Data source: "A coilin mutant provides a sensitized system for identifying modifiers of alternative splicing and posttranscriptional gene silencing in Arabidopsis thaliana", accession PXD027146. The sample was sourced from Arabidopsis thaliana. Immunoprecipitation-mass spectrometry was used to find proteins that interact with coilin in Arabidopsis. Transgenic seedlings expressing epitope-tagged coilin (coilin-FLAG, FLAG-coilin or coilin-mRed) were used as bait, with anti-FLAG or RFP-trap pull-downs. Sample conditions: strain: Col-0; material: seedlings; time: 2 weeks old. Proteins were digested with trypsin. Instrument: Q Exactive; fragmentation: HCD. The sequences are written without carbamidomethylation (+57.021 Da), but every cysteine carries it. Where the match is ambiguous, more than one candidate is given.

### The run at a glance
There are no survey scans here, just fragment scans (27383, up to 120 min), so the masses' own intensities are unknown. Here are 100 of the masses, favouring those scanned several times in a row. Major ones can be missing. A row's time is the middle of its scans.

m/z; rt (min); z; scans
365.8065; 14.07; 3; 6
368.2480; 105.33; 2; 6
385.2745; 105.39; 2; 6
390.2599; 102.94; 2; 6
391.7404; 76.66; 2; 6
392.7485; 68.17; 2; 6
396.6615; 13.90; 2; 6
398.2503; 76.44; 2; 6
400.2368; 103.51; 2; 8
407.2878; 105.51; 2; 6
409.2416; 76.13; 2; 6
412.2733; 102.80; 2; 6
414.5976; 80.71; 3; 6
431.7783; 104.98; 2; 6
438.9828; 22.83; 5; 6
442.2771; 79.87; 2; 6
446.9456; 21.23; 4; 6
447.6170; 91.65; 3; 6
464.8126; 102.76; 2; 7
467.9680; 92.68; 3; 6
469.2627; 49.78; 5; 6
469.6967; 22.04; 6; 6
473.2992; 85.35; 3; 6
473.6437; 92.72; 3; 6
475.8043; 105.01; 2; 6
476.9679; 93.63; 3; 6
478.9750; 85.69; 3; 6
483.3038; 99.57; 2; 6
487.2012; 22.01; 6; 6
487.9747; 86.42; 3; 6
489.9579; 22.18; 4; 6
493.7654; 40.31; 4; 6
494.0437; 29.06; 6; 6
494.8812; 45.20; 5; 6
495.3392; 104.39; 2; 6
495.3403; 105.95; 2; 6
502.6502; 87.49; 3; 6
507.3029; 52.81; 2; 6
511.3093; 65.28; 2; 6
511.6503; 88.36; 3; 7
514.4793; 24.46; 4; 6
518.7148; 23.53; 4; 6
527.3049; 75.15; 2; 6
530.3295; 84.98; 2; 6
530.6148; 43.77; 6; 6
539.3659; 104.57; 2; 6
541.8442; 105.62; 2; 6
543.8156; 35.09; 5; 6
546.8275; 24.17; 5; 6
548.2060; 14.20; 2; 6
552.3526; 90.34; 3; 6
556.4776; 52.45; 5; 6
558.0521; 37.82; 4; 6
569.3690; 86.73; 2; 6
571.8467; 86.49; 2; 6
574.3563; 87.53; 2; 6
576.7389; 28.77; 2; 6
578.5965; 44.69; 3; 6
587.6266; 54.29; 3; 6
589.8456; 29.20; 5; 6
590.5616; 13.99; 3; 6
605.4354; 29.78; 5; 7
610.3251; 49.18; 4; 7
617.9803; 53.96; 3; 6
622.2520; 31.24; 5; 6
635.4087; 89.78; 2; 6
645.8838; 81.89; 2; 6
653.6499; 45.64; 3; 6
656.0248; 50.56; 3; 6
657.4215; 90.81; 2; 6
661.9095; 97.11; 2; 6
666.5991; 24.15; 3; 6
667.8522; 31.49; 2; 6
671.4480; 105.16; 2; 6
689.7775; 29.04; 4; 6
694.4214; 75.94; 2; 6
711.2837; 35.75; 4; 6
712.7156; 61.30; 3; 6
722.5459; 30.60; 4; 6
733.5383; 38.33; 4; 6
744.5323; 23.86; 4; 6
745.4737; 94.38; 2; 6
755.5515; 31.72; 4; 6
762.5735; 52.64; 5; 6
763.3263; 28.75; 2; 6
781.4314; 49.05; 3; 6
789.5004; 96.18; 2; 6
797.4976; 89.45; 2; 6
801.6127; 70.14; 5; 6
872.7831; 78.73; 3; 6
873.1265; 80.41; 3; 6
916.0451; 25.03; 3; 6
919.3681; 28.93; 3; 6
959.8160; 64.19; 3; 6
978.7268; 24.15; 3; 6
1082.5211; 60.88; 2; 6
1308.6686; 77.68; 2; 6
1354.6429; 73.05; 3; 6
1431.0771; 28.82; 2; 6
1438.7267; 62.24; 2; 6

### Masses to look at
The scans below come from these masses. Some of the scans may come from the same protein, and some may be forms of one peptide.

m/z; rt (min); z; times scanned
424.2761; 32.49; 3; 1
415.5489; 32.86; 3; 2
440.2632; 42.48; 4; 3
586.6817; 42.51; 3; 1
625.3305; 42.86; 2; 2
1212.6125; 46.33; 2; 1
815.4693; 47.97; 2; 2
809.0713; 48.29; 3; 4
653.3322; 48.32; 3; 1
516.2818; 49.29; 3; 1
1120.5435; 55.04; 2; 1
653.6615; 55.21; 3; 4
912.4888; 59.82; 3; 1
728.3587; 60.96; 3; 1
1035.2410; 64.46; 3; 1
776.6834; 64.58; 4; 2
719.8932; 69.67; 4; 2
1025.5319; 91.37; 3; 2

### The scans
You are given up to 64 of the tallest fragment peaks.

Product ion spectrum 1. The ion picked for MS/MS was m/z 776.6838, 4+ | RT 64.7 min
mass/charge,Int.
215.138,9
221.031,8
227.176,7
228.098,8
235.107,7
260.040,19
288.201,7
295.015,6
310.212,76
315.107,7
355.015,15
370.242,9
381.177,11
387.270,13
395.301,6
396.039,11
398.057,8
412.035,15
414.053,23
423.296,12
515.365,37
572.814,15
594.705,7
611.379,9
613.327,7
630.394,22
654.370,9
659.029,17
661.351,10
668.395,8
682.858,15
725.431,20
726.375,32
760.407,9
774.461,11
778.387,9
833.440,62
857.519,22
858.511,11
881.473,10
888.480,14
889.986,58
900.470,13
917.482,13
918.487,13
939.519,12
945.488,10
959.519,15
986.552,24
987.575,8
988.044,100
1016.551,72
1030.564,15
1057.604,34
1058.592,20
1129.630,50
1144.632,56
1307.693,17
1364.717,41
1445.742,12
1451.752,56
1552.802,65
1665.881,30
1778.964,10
First choice: VKAAVNAAYAGIPVIITSGYSAENIDKVLR
Probability: 0.99
Also possible: none
From: Delta-1-pyrroline-5-carboxylate synthase A (P5CSA, P54887)
What each peak is: y2 (288.201) | y3 (387.270) | y4 (515.365) | y5 (630.394) | y7 (857.519) | y8 (986.552) | y9 (1057.604) | y10 (1144.632) | y10^2+ (572.814) | y11 (1307.693) | y12 (1364.717) | y12^2+ (682.858) | y13 (1451.752) | y13^2+ (726.375) | y14 (1552.802) | y15 (1665.881) | y15^2+ (833.440) | y16 (1778.964) | y16^2+ (889.986) | y17^2+ (939.519) | y18^2+ (988.044) | y18^3+ (659.029) | b4 (370.242) | b8 (725.431) | b9 (888.480) | b10 (959.519) | b11 (1016.551) | b12 (1129.630) | y16-NH3^2+ (881.473) | b14-H2O^2+ (654.370) | internal IT (215.138) | internal II (227.176) | internal AY (235.107) | internal IPV (310.212) | internal IPVI (423.296) | internal PVIITS (611.379)

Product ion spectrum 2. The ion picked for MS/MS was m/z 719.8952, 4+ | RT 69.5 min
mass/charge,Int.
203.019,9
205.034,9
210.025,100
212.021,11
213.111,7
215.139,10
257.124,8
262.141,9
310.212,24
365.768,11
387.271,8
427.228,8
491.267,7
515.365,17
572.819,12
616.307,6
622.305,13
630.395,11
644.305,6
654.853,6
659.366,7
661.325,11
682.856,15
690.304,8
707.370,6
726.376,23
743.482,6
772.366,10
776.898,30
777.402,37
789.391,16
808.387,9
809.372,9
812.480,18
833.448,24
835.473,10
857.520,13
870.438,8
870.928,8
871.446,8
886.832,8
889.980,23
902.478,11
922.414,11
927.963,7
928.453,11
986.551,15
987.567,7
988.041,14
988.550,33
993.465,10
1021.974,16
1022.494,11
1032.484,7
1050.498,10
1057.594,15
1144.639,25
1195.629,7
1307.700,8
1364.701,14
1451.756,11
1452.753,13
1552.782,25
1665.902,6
Against scan 1, the neutral mass is about 227.15 Da lighter. Recurring here: scan 1's y12^2+, y13, y13^2+, y14, y15, y15^2+, y16^2+ and y18^2+. Shifted by that mass: scan 1's b9 to 661.325 (b7 here), b11 to 789.391 (b9 here), b12 to 902.478 (b10 here).
First choice: AAVNAAYAGIPVIITSGYSAENIDKVLR
Probability: 0.99
Also possible: none
From: Delta-1-pyrroline-5-carboxylate synthase A (P5CSA, P54887)
What each peak is: y3 (387.271) | y4 (515.365) | y5 (630.395) | y6 (743.482) | y7 (857.520) | y8 (986.551) | y9 (1057.594) | y10 (1144.639) | y10^2+ (572.819) | y11 (1307.700) | y12 (1364.701) | y12^2+ (682.856) | y13 (1451.756) | y13^2+ (726.376) | y14 (1552.782) | y14^2+ (776.898) | y15 (1665.902) | y15^2+ (833.448) | y16^2+ (889.980) | y18^2+ (988.041) | b5 (427.228) | b7 (661.325) | b9 (789.391) | b10 (902.478) | b7-NH3 (644.305) | b9-NH3 (772.366) | internal IT (215.139) | internal NAA (257.124) | internal IPV (310.212) | y14^2+ M+1 (777.402) | y18^2+ M+1 (988.550) | y13 M+1 (1452.753)

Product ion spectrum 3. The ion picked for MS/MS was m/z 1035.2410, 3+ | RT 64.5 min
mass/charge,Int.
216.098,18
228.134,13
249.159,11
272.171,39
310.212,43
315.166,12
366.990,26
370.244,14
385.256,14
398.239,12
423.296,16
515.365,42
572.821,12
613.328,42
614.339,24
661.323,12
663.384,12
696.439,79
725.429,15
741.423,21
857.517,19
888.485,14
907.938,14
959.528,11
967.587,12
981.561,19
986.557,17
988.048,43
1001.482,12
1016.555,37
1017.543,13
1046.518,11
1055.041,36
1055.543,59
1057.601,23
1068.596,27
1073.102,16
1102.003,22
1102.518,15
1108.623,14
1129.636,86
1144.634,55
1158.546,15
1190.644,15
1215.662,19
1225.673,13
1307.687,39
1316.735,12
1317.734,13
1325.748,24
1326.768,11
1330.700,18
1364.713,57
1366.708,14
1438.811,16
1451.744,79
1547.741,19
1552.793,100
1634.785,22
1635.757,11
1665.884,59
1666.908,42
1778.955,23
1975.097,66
The same neutral mass as scan 1, in a different charge state and at about the same time. Shared peaks include that scan's y10^2+, y11, y12, y13, y14, y15, y16 and y18^2+.
First choice: VKAAVNAAYAGIPVIITSGYSAENIDKVLR
Probability: 0.99
Also possible: none
From: Delta-1-pyrroline-5-carboxylate synthase A (P5CSA, P54887)
What each peak is: y4 (515.365) | y7 (857.517) | y8 (986.557) | y9 (1057.601) | y10 (1144.634) | y10^2+ (572.821) | y11 (1307.687) | y12 (1364.713) | y13 (1451.744) | y14 (1552.793) | y15 (1665.884) | y16 (1778.955) | y18 (1975.097) | y18^2+ (988.048) | y20^2+ (1073.102) | y21^2+ (1108.623) | y23^2+ (1225.673) | b4 (370.244) | b8 (725.429) | b9 (888.485) | b10 (959.528) | b11 (1016.555) | b12 (1129.636) | b14 (1325.748) | b14^2+ (663.384) | internal NI (228.134) | internal IPV (310.212) | internal IPVI (423.296)

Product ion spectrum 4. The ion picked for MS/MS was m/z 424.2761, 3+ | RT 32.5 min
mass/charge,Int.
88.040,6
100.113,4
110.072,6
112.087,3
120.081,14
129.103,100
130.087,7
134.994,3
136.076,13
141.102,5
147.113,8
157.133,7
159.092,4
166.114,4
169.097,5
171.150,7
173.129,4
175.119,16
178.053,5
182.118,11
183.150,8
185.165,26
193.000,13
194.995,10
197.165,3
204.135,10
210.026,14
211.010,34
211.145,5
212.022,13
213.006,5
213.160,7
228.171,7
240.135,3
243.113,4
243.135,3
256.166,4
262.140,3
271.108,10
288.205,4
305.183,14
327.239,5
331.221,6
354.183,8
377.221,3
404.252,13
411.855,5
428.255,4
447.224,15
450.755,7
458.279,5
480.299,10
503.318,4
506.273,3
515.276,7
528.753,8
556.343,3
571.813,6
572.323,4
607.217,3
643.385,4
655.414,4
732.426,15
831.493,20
First choice: IVVKVGTAVVTGK
Probability: 0.99
Also possible: none
From: Delta-1-pyrroline-5-carboxylate synthase A (P5CSA, P54887) (or a close relative)
What each peak is: y1 (147.113) | y2 (204.135) | y3 (305.183) | y4 (404.252) | y5 (503.318) | y8 (732.426) | y9 (831.493) | y10^2+ (480.299) | b2 (213.160) | y1-H2O (129.103) | y1-NH3 (130.087) | y6-H2O (556.343) | a2 (185.165) | internal VVK (327.239)

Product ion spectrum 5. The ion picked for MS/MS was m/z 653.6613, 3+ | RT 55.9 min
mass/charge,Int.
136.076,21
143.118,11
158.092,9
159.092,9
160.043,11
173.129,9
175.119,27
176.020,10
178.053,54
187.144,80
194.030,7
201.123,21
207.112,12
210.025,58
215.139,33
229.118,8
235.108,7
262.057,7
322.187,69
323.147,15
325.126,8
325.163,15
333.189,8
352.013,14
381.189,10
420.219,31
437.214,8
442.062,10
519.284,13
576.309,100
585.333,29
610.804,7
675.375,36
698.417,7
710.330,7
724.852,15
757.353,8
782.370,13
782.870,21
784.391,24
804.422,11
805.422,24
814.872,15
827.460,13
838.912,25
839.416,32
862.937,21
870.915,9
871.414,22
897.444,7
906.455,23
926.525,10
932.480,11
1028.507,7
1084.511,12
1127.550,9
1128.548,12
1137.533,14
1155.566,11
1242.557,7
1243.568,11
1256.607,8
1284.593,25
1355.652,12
First choice: FSDGFRFGLGAEVGVSTGR
Probability: 0.99
Also possible: none
From: Delta-1-pyrroline-5-carboxylate synthase A (P5CSA, P54887)
What each peak is: y1 (175.119) | y3 (333.189) | y4 (420.219) | y5 (519.284) | y6 (576.309) | y7 (675.375) | y8 (804.422) | y10 (932.480) | y16^2+ (805.422) | y17^2+ (862.937) | y18^2+ (906.455) | b2 (235.108) | b6 (710.330) | b10 (1084.511) | b11 (1155.566) | b12 (1284.593) | y1-NH3 (158.092) | y18-H2O^2+ (897.444) | b11-H2O (1137.533) | a2 (207.112) | a12 (1256.607)

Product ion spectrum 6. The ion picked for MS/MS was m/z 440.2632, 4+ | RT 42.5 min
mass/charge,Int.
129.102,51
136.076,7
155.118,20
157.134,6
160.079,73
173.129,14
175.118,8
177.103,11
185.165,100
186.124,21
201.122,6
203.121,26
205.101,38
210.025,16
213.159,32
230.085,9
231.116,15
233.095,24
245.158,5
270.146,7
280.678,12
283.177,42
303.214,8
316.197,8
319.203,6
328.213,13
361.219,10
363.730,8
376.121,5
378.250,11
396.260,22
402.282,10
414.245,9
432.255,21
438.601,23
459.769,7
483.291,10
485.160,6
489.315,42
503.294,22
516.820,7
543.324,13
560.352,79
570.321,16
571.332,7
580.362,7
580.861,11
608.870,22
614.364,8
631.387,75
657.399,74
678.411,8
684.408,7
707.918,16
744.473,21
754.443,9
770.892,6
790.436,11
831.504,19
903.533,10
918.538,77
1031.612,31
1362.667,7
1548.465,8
First choice: LVMTPGKISSLAASVRK
Probability: 0.99
Also possible: none
From: Delta-1-pyrroline-5-carboxylate synthase A (P5CSA, P54887)
What each peak is: y2 (303.214) | y3 (402.282) | y4 (489.315) | y4^2+ (245.158) | y5 (560.352) | y5^2+ (280.678) | y6 (631.387) | y6^2+ (316.197) | y7 (744.473) | y8 (831.504) | y9 (918.538) | y9^2+ (459.769) | y10 (1031.612) | y11^2+ (580.362) | y12^2+ (608.870) | y13^2+ (657.399) | y13^3+ (438.601) | y14^2+ (707.918) | b2 (213.159) | y1-H2O (129.102) | y5-NH3 (543.324) | y6-NH3 (614.364) | y7-H2O^2+ (363.730) | a2 (185.165) | internal IS-CO (173.129) | internal GK (186.124) | internal IS (201.122) | internal VM-CO (203.121) | internal MT-CO (205.101) | internal VM (231.116) | internal MT (233.095) | internal PGK (283.177) | internal PGKI (396.260) | internal ASVR (414.245) | internal PGKIS (483.291) | internal PGKISS (570.321)

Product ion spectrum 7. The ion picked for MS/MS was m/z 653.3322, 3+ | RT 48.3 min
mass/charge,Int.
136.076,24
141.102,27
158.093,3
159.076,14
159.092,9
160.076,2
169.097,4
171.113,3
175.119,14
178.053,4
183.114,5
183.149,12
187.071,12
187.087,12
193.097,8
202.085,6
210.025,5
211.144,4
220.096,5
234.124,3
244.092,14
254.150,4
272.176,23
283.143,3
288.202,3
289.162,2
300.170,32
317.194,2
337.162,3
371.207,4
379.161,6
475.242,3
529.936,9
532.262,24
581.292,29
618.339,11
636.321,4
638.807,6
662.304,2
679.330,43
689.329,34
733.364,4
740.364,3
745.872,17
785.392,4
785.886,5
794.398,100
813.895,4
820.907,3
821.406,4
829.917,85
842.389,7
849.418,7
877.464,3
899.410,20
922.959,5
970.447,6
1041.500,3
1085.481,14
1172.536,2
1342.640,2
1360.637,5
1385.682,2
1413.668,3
First choice: LWAPITDSNARDMAVAAR
Probability: 0.99
Also possible: none
From: Delta-1-pyrroline-5-carboxylate synthase A (P5CSA, P54887)
What each peak is: y1 (175.119) | y3 (317.194) | y6 (618.339) | y7 (733.364) | y11^2+ (581.292) | y12^2+ (638.807) | y13^2+ (689.329) | y14^2+ (745.872) | y15^2+ (794.398) | y15^3+ (529.936) | y16^2+ (829.917) | y17^2+ (922.959) | b2 (300.170) | b3 (371.207) | b15^2+ (821.406) | y1-NH3 (158.093) | y13-NH3 (1360.637) | y15-H2O^2+ (785.392) | y15-NH3^2+ (785.886) | y16-H2O^2+ (820.907) | a2 (272.176) | internal AP-CO (141.102) | internal AP (169.097) | internal AV (171.113) | internal PI-CO (183.149) | internal PI (211.144) | W immonium (159.092)

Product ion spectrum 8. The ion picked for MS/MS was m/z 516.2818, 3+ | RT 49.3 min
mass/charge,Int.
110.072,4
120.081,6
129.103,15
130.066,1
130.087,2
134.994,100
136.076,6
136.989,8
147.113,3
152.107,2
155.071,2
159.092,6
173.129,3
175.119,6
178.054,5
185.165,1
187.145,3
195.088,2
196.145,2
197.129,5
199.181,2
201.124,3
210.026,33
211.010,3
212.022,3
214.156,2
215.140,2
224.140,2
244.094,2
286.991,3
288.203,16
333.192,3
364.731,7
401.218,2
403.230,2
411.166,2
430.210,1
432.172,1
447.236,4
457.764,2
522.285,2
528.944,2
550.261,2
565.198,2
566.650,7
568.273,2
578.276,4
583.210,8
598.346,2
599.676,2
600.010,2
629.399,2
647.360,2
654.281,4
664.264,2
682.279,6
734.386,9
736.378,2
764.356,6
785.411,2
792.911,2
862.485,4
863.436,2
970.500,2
First choice: QLNETVKSMLDLR
Probability: 0.90
Also possible: none
From: Delta-1-pyrroline-5-carboxylate synthase A (P5CSA, P54887)
What each peak is: y1 (175.119) | y2 (288.203) | y3 (403.230) | y5 (647.360) | y6 (734.386) | y7 (862.485) | b2-H2O (224.140) | b5-H2O (568.273) | a2 (214.156)

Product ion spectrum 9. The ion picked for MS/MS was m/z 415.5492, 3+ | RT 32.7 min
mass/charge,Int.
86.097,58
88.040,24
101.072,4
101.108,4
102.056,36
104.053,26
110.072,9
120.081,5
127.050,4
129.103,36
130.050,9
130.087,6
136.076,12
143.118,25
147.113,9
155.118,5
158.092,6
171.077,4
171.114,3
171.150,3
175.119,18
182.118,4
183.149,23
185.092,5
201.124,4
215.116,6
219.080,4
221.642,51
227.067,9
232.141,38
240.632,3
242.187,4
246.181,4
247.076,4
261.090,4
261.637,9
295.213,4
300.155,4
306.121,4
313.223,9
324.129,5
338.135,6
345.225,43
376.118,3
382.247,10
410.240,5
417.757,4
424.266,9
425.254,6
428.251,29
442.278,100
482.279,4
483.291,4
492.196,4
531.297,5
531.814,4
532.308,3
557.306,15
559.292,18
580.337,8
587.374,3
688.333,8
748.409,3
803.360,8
First choice: KLADMEDPIGR
Probability: 0.99
Also possible: none
From: Delta-1-pyrroline-5-carboxylate synthase A (P5CSA, P54887)
What each peak is: y1 (175.119) | y2 (232.141) | y3 (345.225) | y4 (442.278) | y4^2+ (221.642) | y5 (557.306) | b2 (242.187) | b3 (313.223) | b4 (428.251) | b5 (559.292) | b6 (688.333) | b7 (803.360) | y1-NH3 (158.092) | y2-NH3 (215.116) | y4-H2O (424.266) | y4-NH3 (425.254) | b3-H2O (295.213) | b4-H2O (410.240) | a1 (101.108) | a5 (531.297) | internal IG-CO (143.118) | internal IG (171.114) | internal DM-CO (219.080) | internal DM (247.076) | internal ME (261.090) | internal LAD (300.155) | internal DME (376.118) | L/I immonium (86.097) | D immonium (88.040) | E immonium (102.056) | M immonium (104.053)

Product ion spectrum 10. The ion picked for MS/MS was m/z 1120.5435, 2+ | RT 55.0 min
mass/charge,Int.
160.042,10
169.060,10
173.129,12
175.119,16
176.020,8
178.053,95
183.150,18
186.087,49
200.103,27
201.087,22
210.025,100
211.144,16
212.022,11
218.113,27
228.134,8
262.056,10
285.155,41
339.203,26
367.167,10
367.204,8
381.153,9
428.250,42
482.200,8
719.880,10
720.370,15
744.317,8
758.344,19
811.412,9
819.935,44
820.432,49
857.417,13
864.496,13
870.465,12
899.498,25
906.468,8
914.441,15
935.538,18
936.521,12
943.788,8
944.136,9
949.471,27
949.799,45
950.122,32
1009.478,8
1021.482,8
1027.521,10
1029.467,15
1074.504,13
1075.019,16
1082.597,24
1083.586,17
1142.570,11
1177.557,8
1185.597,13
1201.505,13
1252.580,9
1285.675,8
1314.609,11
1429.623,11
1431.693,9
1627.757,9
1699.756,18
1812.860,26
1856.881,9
First choice: GQVVDGDN[+0.9840]GIVYTHQDIPIQA
Probability: 0.80
Also possible: none
From: Delta-1-pyrroline-5-carboxylate synthase A (P5CSA, P54887), if the peptide is right
What each peak is: y2 (218.113) | y4 (428.250) | y10 (1185.597) | y17 (1856.881) | b2 (186.087) | b3 (285.155) | b16 (1699.756) | b17 (1812.860) | y2-H2O (200.103) | y2-NH3 (201.087) | b2-NH3 (169.060) | internal PIQ (339.203) | internal HQD (381.153) | internal THQD (482.200)

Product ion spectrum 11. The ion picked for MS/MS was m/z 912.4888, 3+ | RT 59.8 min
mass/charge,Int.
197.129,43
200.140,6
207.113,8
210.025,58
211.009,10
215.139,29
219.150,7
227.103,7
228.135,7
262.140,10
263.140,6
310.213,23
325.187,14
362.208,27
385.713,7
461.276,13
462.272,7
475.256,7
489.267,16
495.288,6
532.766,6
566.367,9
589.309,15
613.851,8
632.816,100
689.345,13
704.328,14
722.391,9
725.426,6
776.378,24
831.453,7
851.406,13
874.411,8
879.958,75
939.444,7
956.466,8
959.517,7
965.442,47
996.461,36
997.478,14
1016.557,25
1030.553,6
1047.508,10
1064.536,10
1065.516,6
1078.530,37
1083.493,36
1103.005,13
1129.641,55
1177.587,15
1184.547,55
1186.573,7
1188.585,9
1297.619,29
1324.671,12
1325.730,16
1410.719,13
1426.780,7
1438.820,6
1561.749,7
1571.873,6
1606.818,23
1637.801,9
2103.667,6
Compared with scan 3, the neutral mass is about 368.26 Da lighter. The peaks in common include scan 3's b8, b10, b11 and b12. Moved by the same mass: scan 3's y7 to 489.267 (y4 here), y9 to 689.345 (y6 here), y10 to 776.378 (y7 here), y11 to 939.444 (y8 here), y12 to 996.461 (y9 here).
First choice: VKAAVNAAYAGIPVIITSGYSAENIDK
Probability: 0.99
Also possible: none
From: Delta-1-pyrroline-5-carboxylate synthase A (P5CSA, P54887)
What each peak is: y2 (262.140) | y4 (489.267) | y6 (689.345) | y7 (776.378) | y8 (939.444) | y9 (996.461) | y10 (1083.493) | y11 (1184.547) | y12 (1297.619) | y13 (1410.719) | y15 (1606.818) | b8 (725.426) | b10 (959.517) | b11 (1016.557) | b12 (1129.641) | b13^2+ (613.851) | b15 (1438.820) | y17-H2O^2+ (879.958) | internal IPV (310.213)

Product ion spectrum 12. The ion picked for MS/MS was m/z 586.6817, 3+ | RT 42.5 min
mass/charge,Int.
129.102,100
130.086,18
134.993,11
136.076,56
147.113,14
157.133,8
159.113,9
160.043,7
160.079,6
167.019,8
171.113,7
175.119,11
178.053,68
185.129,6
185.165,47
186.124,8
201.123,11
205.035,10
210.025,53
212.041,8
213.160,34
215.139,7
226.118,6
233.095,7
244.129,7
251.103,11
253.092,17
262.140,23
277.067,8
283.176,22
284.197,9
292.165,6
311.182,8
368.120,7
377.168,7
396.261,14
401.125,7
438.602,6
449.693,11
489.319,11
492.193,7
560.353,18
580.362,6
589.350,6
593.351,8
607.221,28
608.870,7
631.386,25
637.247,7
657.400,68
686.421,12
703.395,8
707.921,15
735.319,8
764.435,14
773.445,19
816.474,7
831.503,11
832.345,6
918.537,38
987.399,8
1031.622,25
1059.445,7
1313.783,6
The same neutral mass as scan 6, at another charge and at about the same time. Recurring here: that scan's y6, y8, y9, y10, y11^2+, y12^2+, y13^2+ and y14^2+.
First choice: LVMTPGKISSLAASVRK
Probability: 0.99
Also possible: none
From: Delta-1-pyrroline-5-carboxylate synthase A (P5CSA, P54887)
What each peak is: y1 (147.113) | y4 (489.319) | y5 (560.353) | y6 (631.386) | y8 (831.503) | y9 (918.537) | y10 (1031.622) | y11^2+ (580.362) | y12^2+ (608.870) | y13 (1313.783) | y13^2+ (657.400) | y14^2+ (707.921) | y15^2+ (773.445) | b2 (213.160) | y1-H2O (129.102) | y1-NH3 (130.086) | y15-H2O^2+ (764.435) | a2 (185.165) | internal PGK (283.176) | internal PGKI (396.261)

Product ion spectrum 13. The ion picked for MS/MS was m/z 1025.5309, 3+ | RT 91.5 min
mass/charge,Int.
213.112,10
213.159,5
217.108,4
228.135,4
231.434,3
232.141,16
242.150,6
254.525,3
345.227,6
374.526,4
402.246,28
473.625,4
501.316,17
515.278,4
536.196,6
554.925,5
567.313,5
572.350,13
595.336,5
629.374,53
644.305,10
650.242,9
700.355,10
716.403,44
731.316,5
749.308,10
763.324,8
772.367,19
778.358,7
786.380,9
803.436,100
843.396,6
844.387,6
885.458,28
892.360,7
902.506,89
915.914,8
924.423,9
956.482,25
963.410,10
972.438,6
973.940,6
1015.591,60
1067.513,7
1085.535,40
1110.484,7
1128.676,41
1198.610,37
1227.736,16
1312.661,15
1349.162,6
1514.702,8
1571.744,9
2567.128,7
First choice: LGALCEQLAELNSDGFEVILVSSGAVGLGR
Probability: 0.50
Also possible: LGAICEQLAELNSDGFEVILVSSGAVGLGR (prob. 0.50)
Mass alone cannot separate the I and L versions.
From: Delta-1-pyrroline-5-carboxylate synthase A (P5CSA, P54887) (or a close relative)
What each peak is under the best match: y2 (232.141) | y3 (345.227) | y4 (402.246) | y5 (501.316) | y6 (572.350) | y7 (629.374) | y8 (716.403) | y9 (803.436) | y10 (902.506) | y11 (1015.591) | y12 (1128.676) | y13 (1227.736) | b3 (242.150) | b6 (644.305) | b7 (772.367) | b8 (885.458) | b9 (956.482) | b10 (1085.535) | b11 (1198.610) | b12 (1312.661) | b14 (1514.702) | b15 (1571.744) | b10-H2O (1067.513) | internal VI (213.159) | internal LN (228.135)

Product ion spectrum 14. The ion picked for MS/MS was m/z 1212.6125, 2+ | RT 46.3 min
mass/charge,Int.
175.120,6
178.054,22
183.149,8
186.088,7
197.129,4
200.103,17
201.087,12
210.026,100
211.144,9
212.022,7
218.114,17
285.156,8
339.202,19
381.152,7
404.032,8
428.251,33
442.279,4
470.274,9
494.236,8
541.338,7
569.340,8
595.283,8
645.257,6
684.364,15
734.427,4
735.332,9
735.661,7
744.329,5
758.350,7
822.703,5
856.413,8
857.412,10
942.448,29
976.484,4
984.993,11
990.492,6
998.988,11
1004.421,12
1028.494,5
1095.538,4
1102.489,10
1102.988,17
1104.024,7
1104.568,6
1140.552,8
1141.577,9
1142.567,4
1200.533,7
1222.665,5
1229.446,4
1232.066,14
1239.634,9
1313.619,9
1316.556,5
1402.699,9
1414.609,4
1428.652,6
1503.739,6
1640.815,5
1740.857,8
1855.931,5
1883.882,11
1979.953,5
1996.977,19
First choice: GKGQVVDGDNGIVYTHQDIPIQA
Probability: 0.99
Also possible: none
From: Delta-1-pyrroline-5-carboxylate synthase A (P5CSA, P54887)
What each peak is: y2 (218.114) | y4 (428.251) | y5 (541.338) | y16 (1740.857) | b5 (470.274) | b6 (569.340) | b7 (684.364) | b9 (856.413) | b12 (1140.552) | b13 (1239.634) | b14 (1402.699) | b15 (1503.739) | b16 (1640.815) | b18 (1883.882) | b18^2+ (942.448) | b19 (1996.977) | b19^2+ (998.988) | y2-H2O (200.103) | y2-NH3 (201.087) | b19-NH3 (1979.953) | b19-NH3^2+ (990.492) | b21-NH3^2+ (1095.538) | a5 (442.279) | internal GQV (285.156) | internal PIQ (339.202) | internal HQD (381.152) | internal HQDI (494.236)

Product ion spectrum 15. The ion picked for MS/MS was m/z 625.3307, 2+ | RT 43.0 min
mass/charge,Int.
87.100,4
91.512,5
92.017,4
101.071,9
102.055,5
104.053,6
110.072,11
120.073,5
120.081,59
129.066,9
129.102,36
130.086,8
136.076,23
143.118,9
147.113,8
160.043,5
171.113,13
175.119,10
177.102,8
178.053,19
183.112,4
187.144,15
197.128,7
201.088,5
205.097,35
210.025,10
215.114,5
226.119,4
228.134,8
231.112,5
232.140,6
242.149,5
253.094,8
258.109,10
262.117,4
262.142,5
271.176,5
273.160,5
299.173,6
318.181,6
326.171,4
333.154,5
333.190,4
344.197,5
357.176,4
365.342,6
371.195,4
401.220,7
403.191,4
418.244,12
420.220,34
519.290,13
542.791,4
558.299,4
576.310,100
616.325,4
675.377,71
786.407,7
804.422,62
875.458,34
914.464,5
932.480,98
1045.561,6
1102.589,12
Against scan 5, the neutral mass is about 709.32 Da lighter. Recurring here: scan 5's y1, y3, y4, y5, y6, y7, y8 and y10.
First choice: FGLGAEVGVSTGR
Probability: 0.99
Also possible: none
From: Delta-1-pyrroline-5-carboxylate synthase A (P5CSA, P54887)
What each peak is: y1 (175.119) | y2 (232.140) | y3 (333.190) | y4 (420.220) | y5 (519.290) | y6 (576.310) | y7 (675.377) | y8 (804.422) | y9 (875.458) | y10 (932.480) | y11 (1045.561) | y12 (1102.589) | b2 (205.097) | b3 (318.181) | y2-NH3 (215.114) | y4-NH3 (403.191) | y6-H2O (558.299) | y8-H2O (786.407) | y10-H2O (914.464) | y12-H2O^2+ (542.791) | a2 (177.102) | prec-H2O^2+ (616.325) | internal GA-CO (101.071) | internal GA (129.066) | internal GL-CO (143.118) | internal GL (171.113) | internal AE (201.088) | internal GLG (228.134) | internal LGA (242.149) | internal GAE (258.109) | internal GLGA (299.173) | internal GAEV (357.176) | internal LGAE (371.195) | E immonium (102.055) | F immonium (120.081)

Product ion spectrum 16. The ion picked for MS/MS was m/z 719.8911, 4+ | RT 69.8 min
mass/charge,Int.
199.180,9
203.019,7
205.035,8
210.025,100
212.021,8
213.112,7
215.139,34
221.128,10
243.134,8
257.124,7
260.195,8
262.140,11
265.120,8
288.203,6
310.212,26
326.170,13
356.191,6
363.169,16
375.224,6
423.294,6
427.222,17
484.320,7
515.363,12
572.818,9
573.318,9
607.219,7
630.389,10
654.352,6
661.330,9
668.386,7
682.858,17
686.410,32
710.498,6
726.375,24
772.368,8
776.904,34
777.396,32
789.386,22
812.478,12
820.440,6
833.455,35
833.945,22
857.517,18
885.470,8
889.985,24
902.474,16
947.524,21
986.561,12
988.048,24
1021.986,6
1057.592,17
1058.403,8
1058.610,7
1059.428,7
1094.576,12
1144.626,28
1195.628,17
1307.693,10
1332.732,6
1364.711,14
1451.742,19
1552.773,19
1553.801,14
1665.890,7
The same precursor as scan 2 and at about the same time. Recurring here: scan 2's y13, y13^2+, y14, y14^2+, y15, y15^2+, y16^2+ and y18^2+.
First choice: AAVNAAYAGIPVIITSGYSAENIDKVLR
Probability: 0.99
Also possible: none
From: Delta-1-pyrroline-5-carboxylate synthase A (P5CSA, P54887)
What each peak is: y2 (288.203) | y4 (515.363) | y5 (630.389) | y7 (857.517) | y8 (986.561) | y9 (1057.592) | y10 (1144.626) | y10^2+ (572.818) | y11 (1307.693) | y11^2+ (654.352) | y12 (1364.711) | y12^2+ (682.858) | y13 (1451.742) | y13^2+ (726.375) | y14 (1552.773) | y14^2+ (776.904) | y15 (1665.890) | y15^2+ (833.455) | y16^2+ (889.985) | y18^2+ (988.048) | b4 (356.191) | b5 (427.222) | b7 (661.330) | b9 (789.386) | b10 (902.474) | b9-NH3 (772.368) | internal IT (215.139) | internal NAA (257.124) | internal IPV (310.212) | internal IPVI (423.294) | y10^2+ M+1 (573.318)

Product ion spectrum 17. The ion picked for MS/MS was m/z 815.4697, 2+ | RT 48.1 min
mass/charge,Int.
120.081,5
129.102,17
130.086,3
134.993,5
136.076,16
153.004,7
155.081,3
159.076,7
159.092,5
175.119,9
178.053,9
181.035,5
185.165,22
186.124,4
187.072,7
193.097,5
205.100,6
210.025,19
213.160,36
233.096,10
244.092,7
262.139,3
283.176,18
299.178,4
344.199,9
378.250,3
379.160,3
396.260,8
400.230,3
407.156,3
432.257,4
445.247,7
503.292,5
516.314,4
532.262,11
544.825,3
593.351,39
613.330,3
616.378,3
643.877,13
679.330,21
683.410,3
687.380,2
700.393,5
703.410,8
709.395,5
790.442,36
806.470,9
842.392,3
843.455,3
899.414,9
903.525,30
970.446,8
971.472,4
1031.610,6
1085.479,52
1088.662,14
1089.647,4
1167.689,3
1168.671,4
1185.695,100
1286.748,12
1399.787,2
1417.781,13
Against scan 12, this peptide measures about 128.10 Da lighter. The peaks in common include scan 12's b2. Moved by the same mass: that scan's y5 to 432.257 (y4 here), y6 to 503.292 (y5 here), y8 to 703.410 (y7 here), y9 to 790.442 (y8 here), y10 to 903.525 (y9 here).
First choice: LVMTPGKISSLAASVR
Probability: 0.99
Also possible: none
From: Delta-1-pyrroline-5-carboxylate synthase A (P5CSA, P54887)
What each peak is: y1 (175.119) | y4 (432.257) | y5 (503.292) | y6 (616.378) | y7 (703.410) | y8 (790.442) | y9 (903.525) | y10^2+ (516.314) | y11^2+ (544.825) | y12 (1185.695) | y12^2+ (593.351) | y13 (1286.748) | y13^2+ (643.877) | y14 (1417.781) | y14^2+ (709.395) | b2 (213.160) | b3 (344.199) | b4 (445.247) | y12-H2O (1167.689) | y12-NH3 (1168.671) | y14-H2O^2+ (700.393) | a2 (185.165) | prec-H2O^2+ (806.470) | internal PG (155.081) | internal AS (159.076) | internal GK (186.124) | internal MT-CO (205.100) | internal MT (233.096) | internal PGK (283.176) | internal PGKI (396.260)

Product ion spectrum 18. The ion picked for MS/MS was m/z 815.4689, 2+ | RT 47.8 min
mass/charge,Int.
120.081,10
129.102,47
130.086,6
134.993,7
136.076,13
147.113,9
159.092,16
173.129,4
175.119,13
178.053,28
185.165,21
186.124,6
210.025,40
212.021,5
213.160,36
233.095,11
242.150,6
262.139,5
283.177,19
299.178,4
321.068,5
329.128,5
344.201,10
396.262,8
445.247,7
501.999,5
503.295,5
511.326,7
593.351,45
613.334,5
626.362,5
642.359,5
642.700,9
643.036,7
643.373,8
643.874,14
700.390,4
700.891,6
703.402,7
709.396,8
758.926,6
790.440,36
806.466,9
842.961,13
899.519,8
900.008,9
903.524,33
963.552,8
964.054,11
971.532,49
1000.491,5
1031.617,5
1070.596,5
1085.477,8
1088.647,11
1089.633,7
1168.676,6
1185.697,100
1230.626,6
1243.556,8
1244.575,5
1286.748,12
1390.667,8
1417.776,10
Same precursor as scan 17 and at about the same time. Recurring here: that scan's y8, y9, y12, y12^2+, y13, y13^2+, y14 and y14^2+.
First choice: LVMTPGKISSLAASVR
Probability: 0.99
Also possible: none
From: Delta-1-pyrroline-5-carboxylate synthase A (P5CSA, P54887)
What each peak is: y1 (175.119) | y5 (503.295) | y7 (703.402) | y8 (790.440) | y9 (903.524) | y10 (1031.617) | y11 (1088.647) | y12 (1185.697) | y12^2+ (593.351) | y13 (1286.748) | y13^2+ (643.874) | y14 (1417.776) | y14^2+ (709.396) | y15^2+ (758.926) | b2 (213.160) | b3 (344.201) | b4 (445.247) | y12-NH3 (1168.676) | y14-H2O^2+ (700.390) | y14-NH3^2+ (700.891) | b13-H2O^2+ (626.362) | a2 (185.165) | prec-H2O^2+ (806.466) | internal GK (186.124) | internal MT (233.095) | internal PGK (283.177) | internal PGKI (396.262)
Probable second peptide in the scan: LQCCVPFTPVTGPR (2+), giving b2 (242.150) | y9 (971.532) | y10 (1070.596) | y11 (1230.626) | y12 (1390.667)

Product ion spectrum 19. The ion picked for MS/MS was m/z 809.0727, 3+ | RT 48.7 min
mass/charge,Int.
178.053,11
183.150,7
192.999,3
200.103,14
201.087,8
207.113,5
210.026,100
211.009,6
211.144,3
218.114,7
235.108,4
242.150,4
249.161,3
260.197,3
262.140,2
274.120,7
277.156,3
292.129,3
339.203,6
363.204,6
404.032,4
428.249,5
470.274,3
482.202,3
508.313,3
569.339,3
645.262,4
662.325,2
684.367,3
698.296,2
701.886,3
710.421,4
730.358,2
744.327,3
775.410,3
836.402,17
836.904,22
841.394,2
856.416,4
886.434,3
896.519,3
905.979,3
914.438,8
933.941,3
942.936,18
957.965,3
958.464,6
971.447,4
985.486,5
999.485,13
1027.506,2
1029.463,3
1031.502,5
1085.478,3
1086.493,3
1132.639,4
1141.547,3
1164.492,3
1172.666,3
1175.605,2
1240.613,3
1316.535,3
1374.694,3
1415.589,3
Relative to scan 14, this peptide measures about 0.99 Da heavier. Shared peaks include scan 14's b5, b6, b7, b9, y2 and y4. Shifted by that mass, divided by the ion's charge: scan 14's b12 to 1141.547, b13 to 1240.613, b18^2+ to 942.936, b19^2+ to 999.485.
First choice: GKGQVVDGDN[+0.9840]GIVYTHQDIPIQA
Probability: 0.90
Also possible: none
From: Delta-1-pyrroline-5-carboxylate synthase A (P5CSA, P54887)
What each peak is: y2 (218.114) | y4 (428.249) | b5 (470.274) | b6 (569.339) | b7 (684.367) | b9 (856.416) | b10 (971.447) | b12 (1141.547) | b13 (1240.613) | b18^2+ (942.936) | b19^2+ (999.485) | y2-H2O (200.103) | y2-NH3 (201.087) | y22-H2O^2+ (1175.605) | b18-H2O^2+ (933.941)

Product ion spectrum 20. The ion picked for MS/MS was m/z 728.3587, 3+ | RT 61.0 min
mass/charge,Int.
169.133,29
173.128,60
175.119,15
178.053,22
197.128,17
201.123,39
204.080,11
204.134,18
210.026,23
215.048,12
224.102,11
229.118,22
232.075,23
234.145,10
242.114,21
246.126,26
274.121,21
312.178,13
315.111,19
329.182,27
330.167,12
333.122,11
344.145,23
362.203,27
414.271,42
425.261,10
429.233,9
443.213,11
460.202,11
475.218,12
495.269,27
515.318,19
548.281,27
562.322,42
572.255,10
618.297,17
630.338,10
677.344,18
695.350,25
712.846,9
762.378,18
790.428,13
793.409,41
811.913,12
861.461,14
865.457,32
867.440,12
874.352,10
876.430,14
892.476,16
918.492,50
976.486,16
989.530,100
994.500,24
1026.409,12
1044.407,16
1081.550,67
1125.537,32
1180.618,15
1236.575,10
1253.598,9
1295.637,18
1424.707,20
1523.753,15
First choice: ACTVEVVEDVYGAIDHIHR
Probability: 0.99
Also possible: none
From: Delta-1-pyrroline-5-carboxylate synthase A (P5CSA, P54887)
What each peak is: y1 (175.119) | y2 (312.178) | y3 (425.261) | y4 (562.322) | y5 (677.344) | y6 (790.428) | y7 (861.461) | y8 (918.492) | y9 (1081.550) | y10 (1180.618) | y11 (1295.637) | y12 (1424.707) | y12^2+ (712.846) | y13 (1523.753) | y13^2+ (762.378) | y14^2+ (811.913) | y15^2+ (876.430) | y17^2+ (976.486) | b2 (232.075) | b3 (333.122) | y5-H2O^2+ (330.167) | y15-H2O^2+ (867.440) | b3-H2O (315.111) | a2 (204.080) | internal VED (344.145) | internal TVEV (429.233) | internal VVED (443.213)

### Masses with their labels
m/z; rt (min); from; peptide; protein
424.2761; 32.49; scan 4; IVVKVGTAVVTGK; P5CSA (or a close relative)
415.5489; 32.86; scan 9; KLADMEDPIGR; P5CSA
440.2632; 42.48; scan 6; LVMTPGKISSLAASVRK; P5CSA
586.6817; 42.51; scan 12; LVMTPGKISSLAASVRK; P5CSA
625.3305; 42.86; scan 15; FGLGAEVGVSTGR; P5CSA
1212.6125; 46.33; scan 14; GKGQVVDGDNGIVYTHQDIPIQA; P5CSA
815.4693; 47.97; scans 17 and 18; LVMTPGKISSLAASVR; P5CSA
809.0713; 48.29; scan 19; GKGQVVDGDN[+0.9840]GIVYTHQDIPIQA; P5CSA
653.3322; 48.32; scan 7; LWAPITDSNARDMAVAAR; P5CSA
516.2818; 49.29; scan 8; QLNETVKSMLDLR; P5CSA
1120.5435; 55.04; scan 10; GQVVDGDN[+0.9840]GIVYTHQDIPIQA (uncertain); P5CSA, if the peptide is right
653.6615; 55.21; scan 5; FSDGFRFGLGAEVGVSTGR; P5CSA
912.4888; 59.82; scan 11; VKAAVNAAYAGIPVIITSGYSAENIDK; P5CSA
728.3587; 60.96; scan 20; ACTVEVVEDVYGAIDHIHR; P5CSA
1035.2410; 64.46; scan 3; VKAAVNAAYAGIPVIITSGYSAENIDKVLR; P5CSA
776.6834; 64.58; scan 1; VKAAVNAAYAGIPVIITSGYSAENIDKVLR; P5CSA
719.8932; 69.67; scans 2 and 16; AAVNAAYAGIPVIITSGYSAENIDKVLR; P5CSA
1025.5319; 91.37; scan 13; LGALCEQLAELNSDGFEVILVSSGAVGLGR (I or L uncertain); P5CSA (or a close relative)

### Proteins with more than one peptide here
- Scans 1, 2, 3, 4, 5, 6, 7, 8, 9, 11, 12, 13, 14, 15, 16, 17, 18, 19 and 20: 14 peptides of Delta-1-pyrroline-5-carboxylate synthase A (P5CSA, P54887). These scans cover residues 17-29, 38-67, 136-148, 243-272, 286-303, 359-385, 601-619, 656-674 and 695-717 of its 717 residues. 2 of the peptides could also come from a close relative. Scan 10 may belong here too.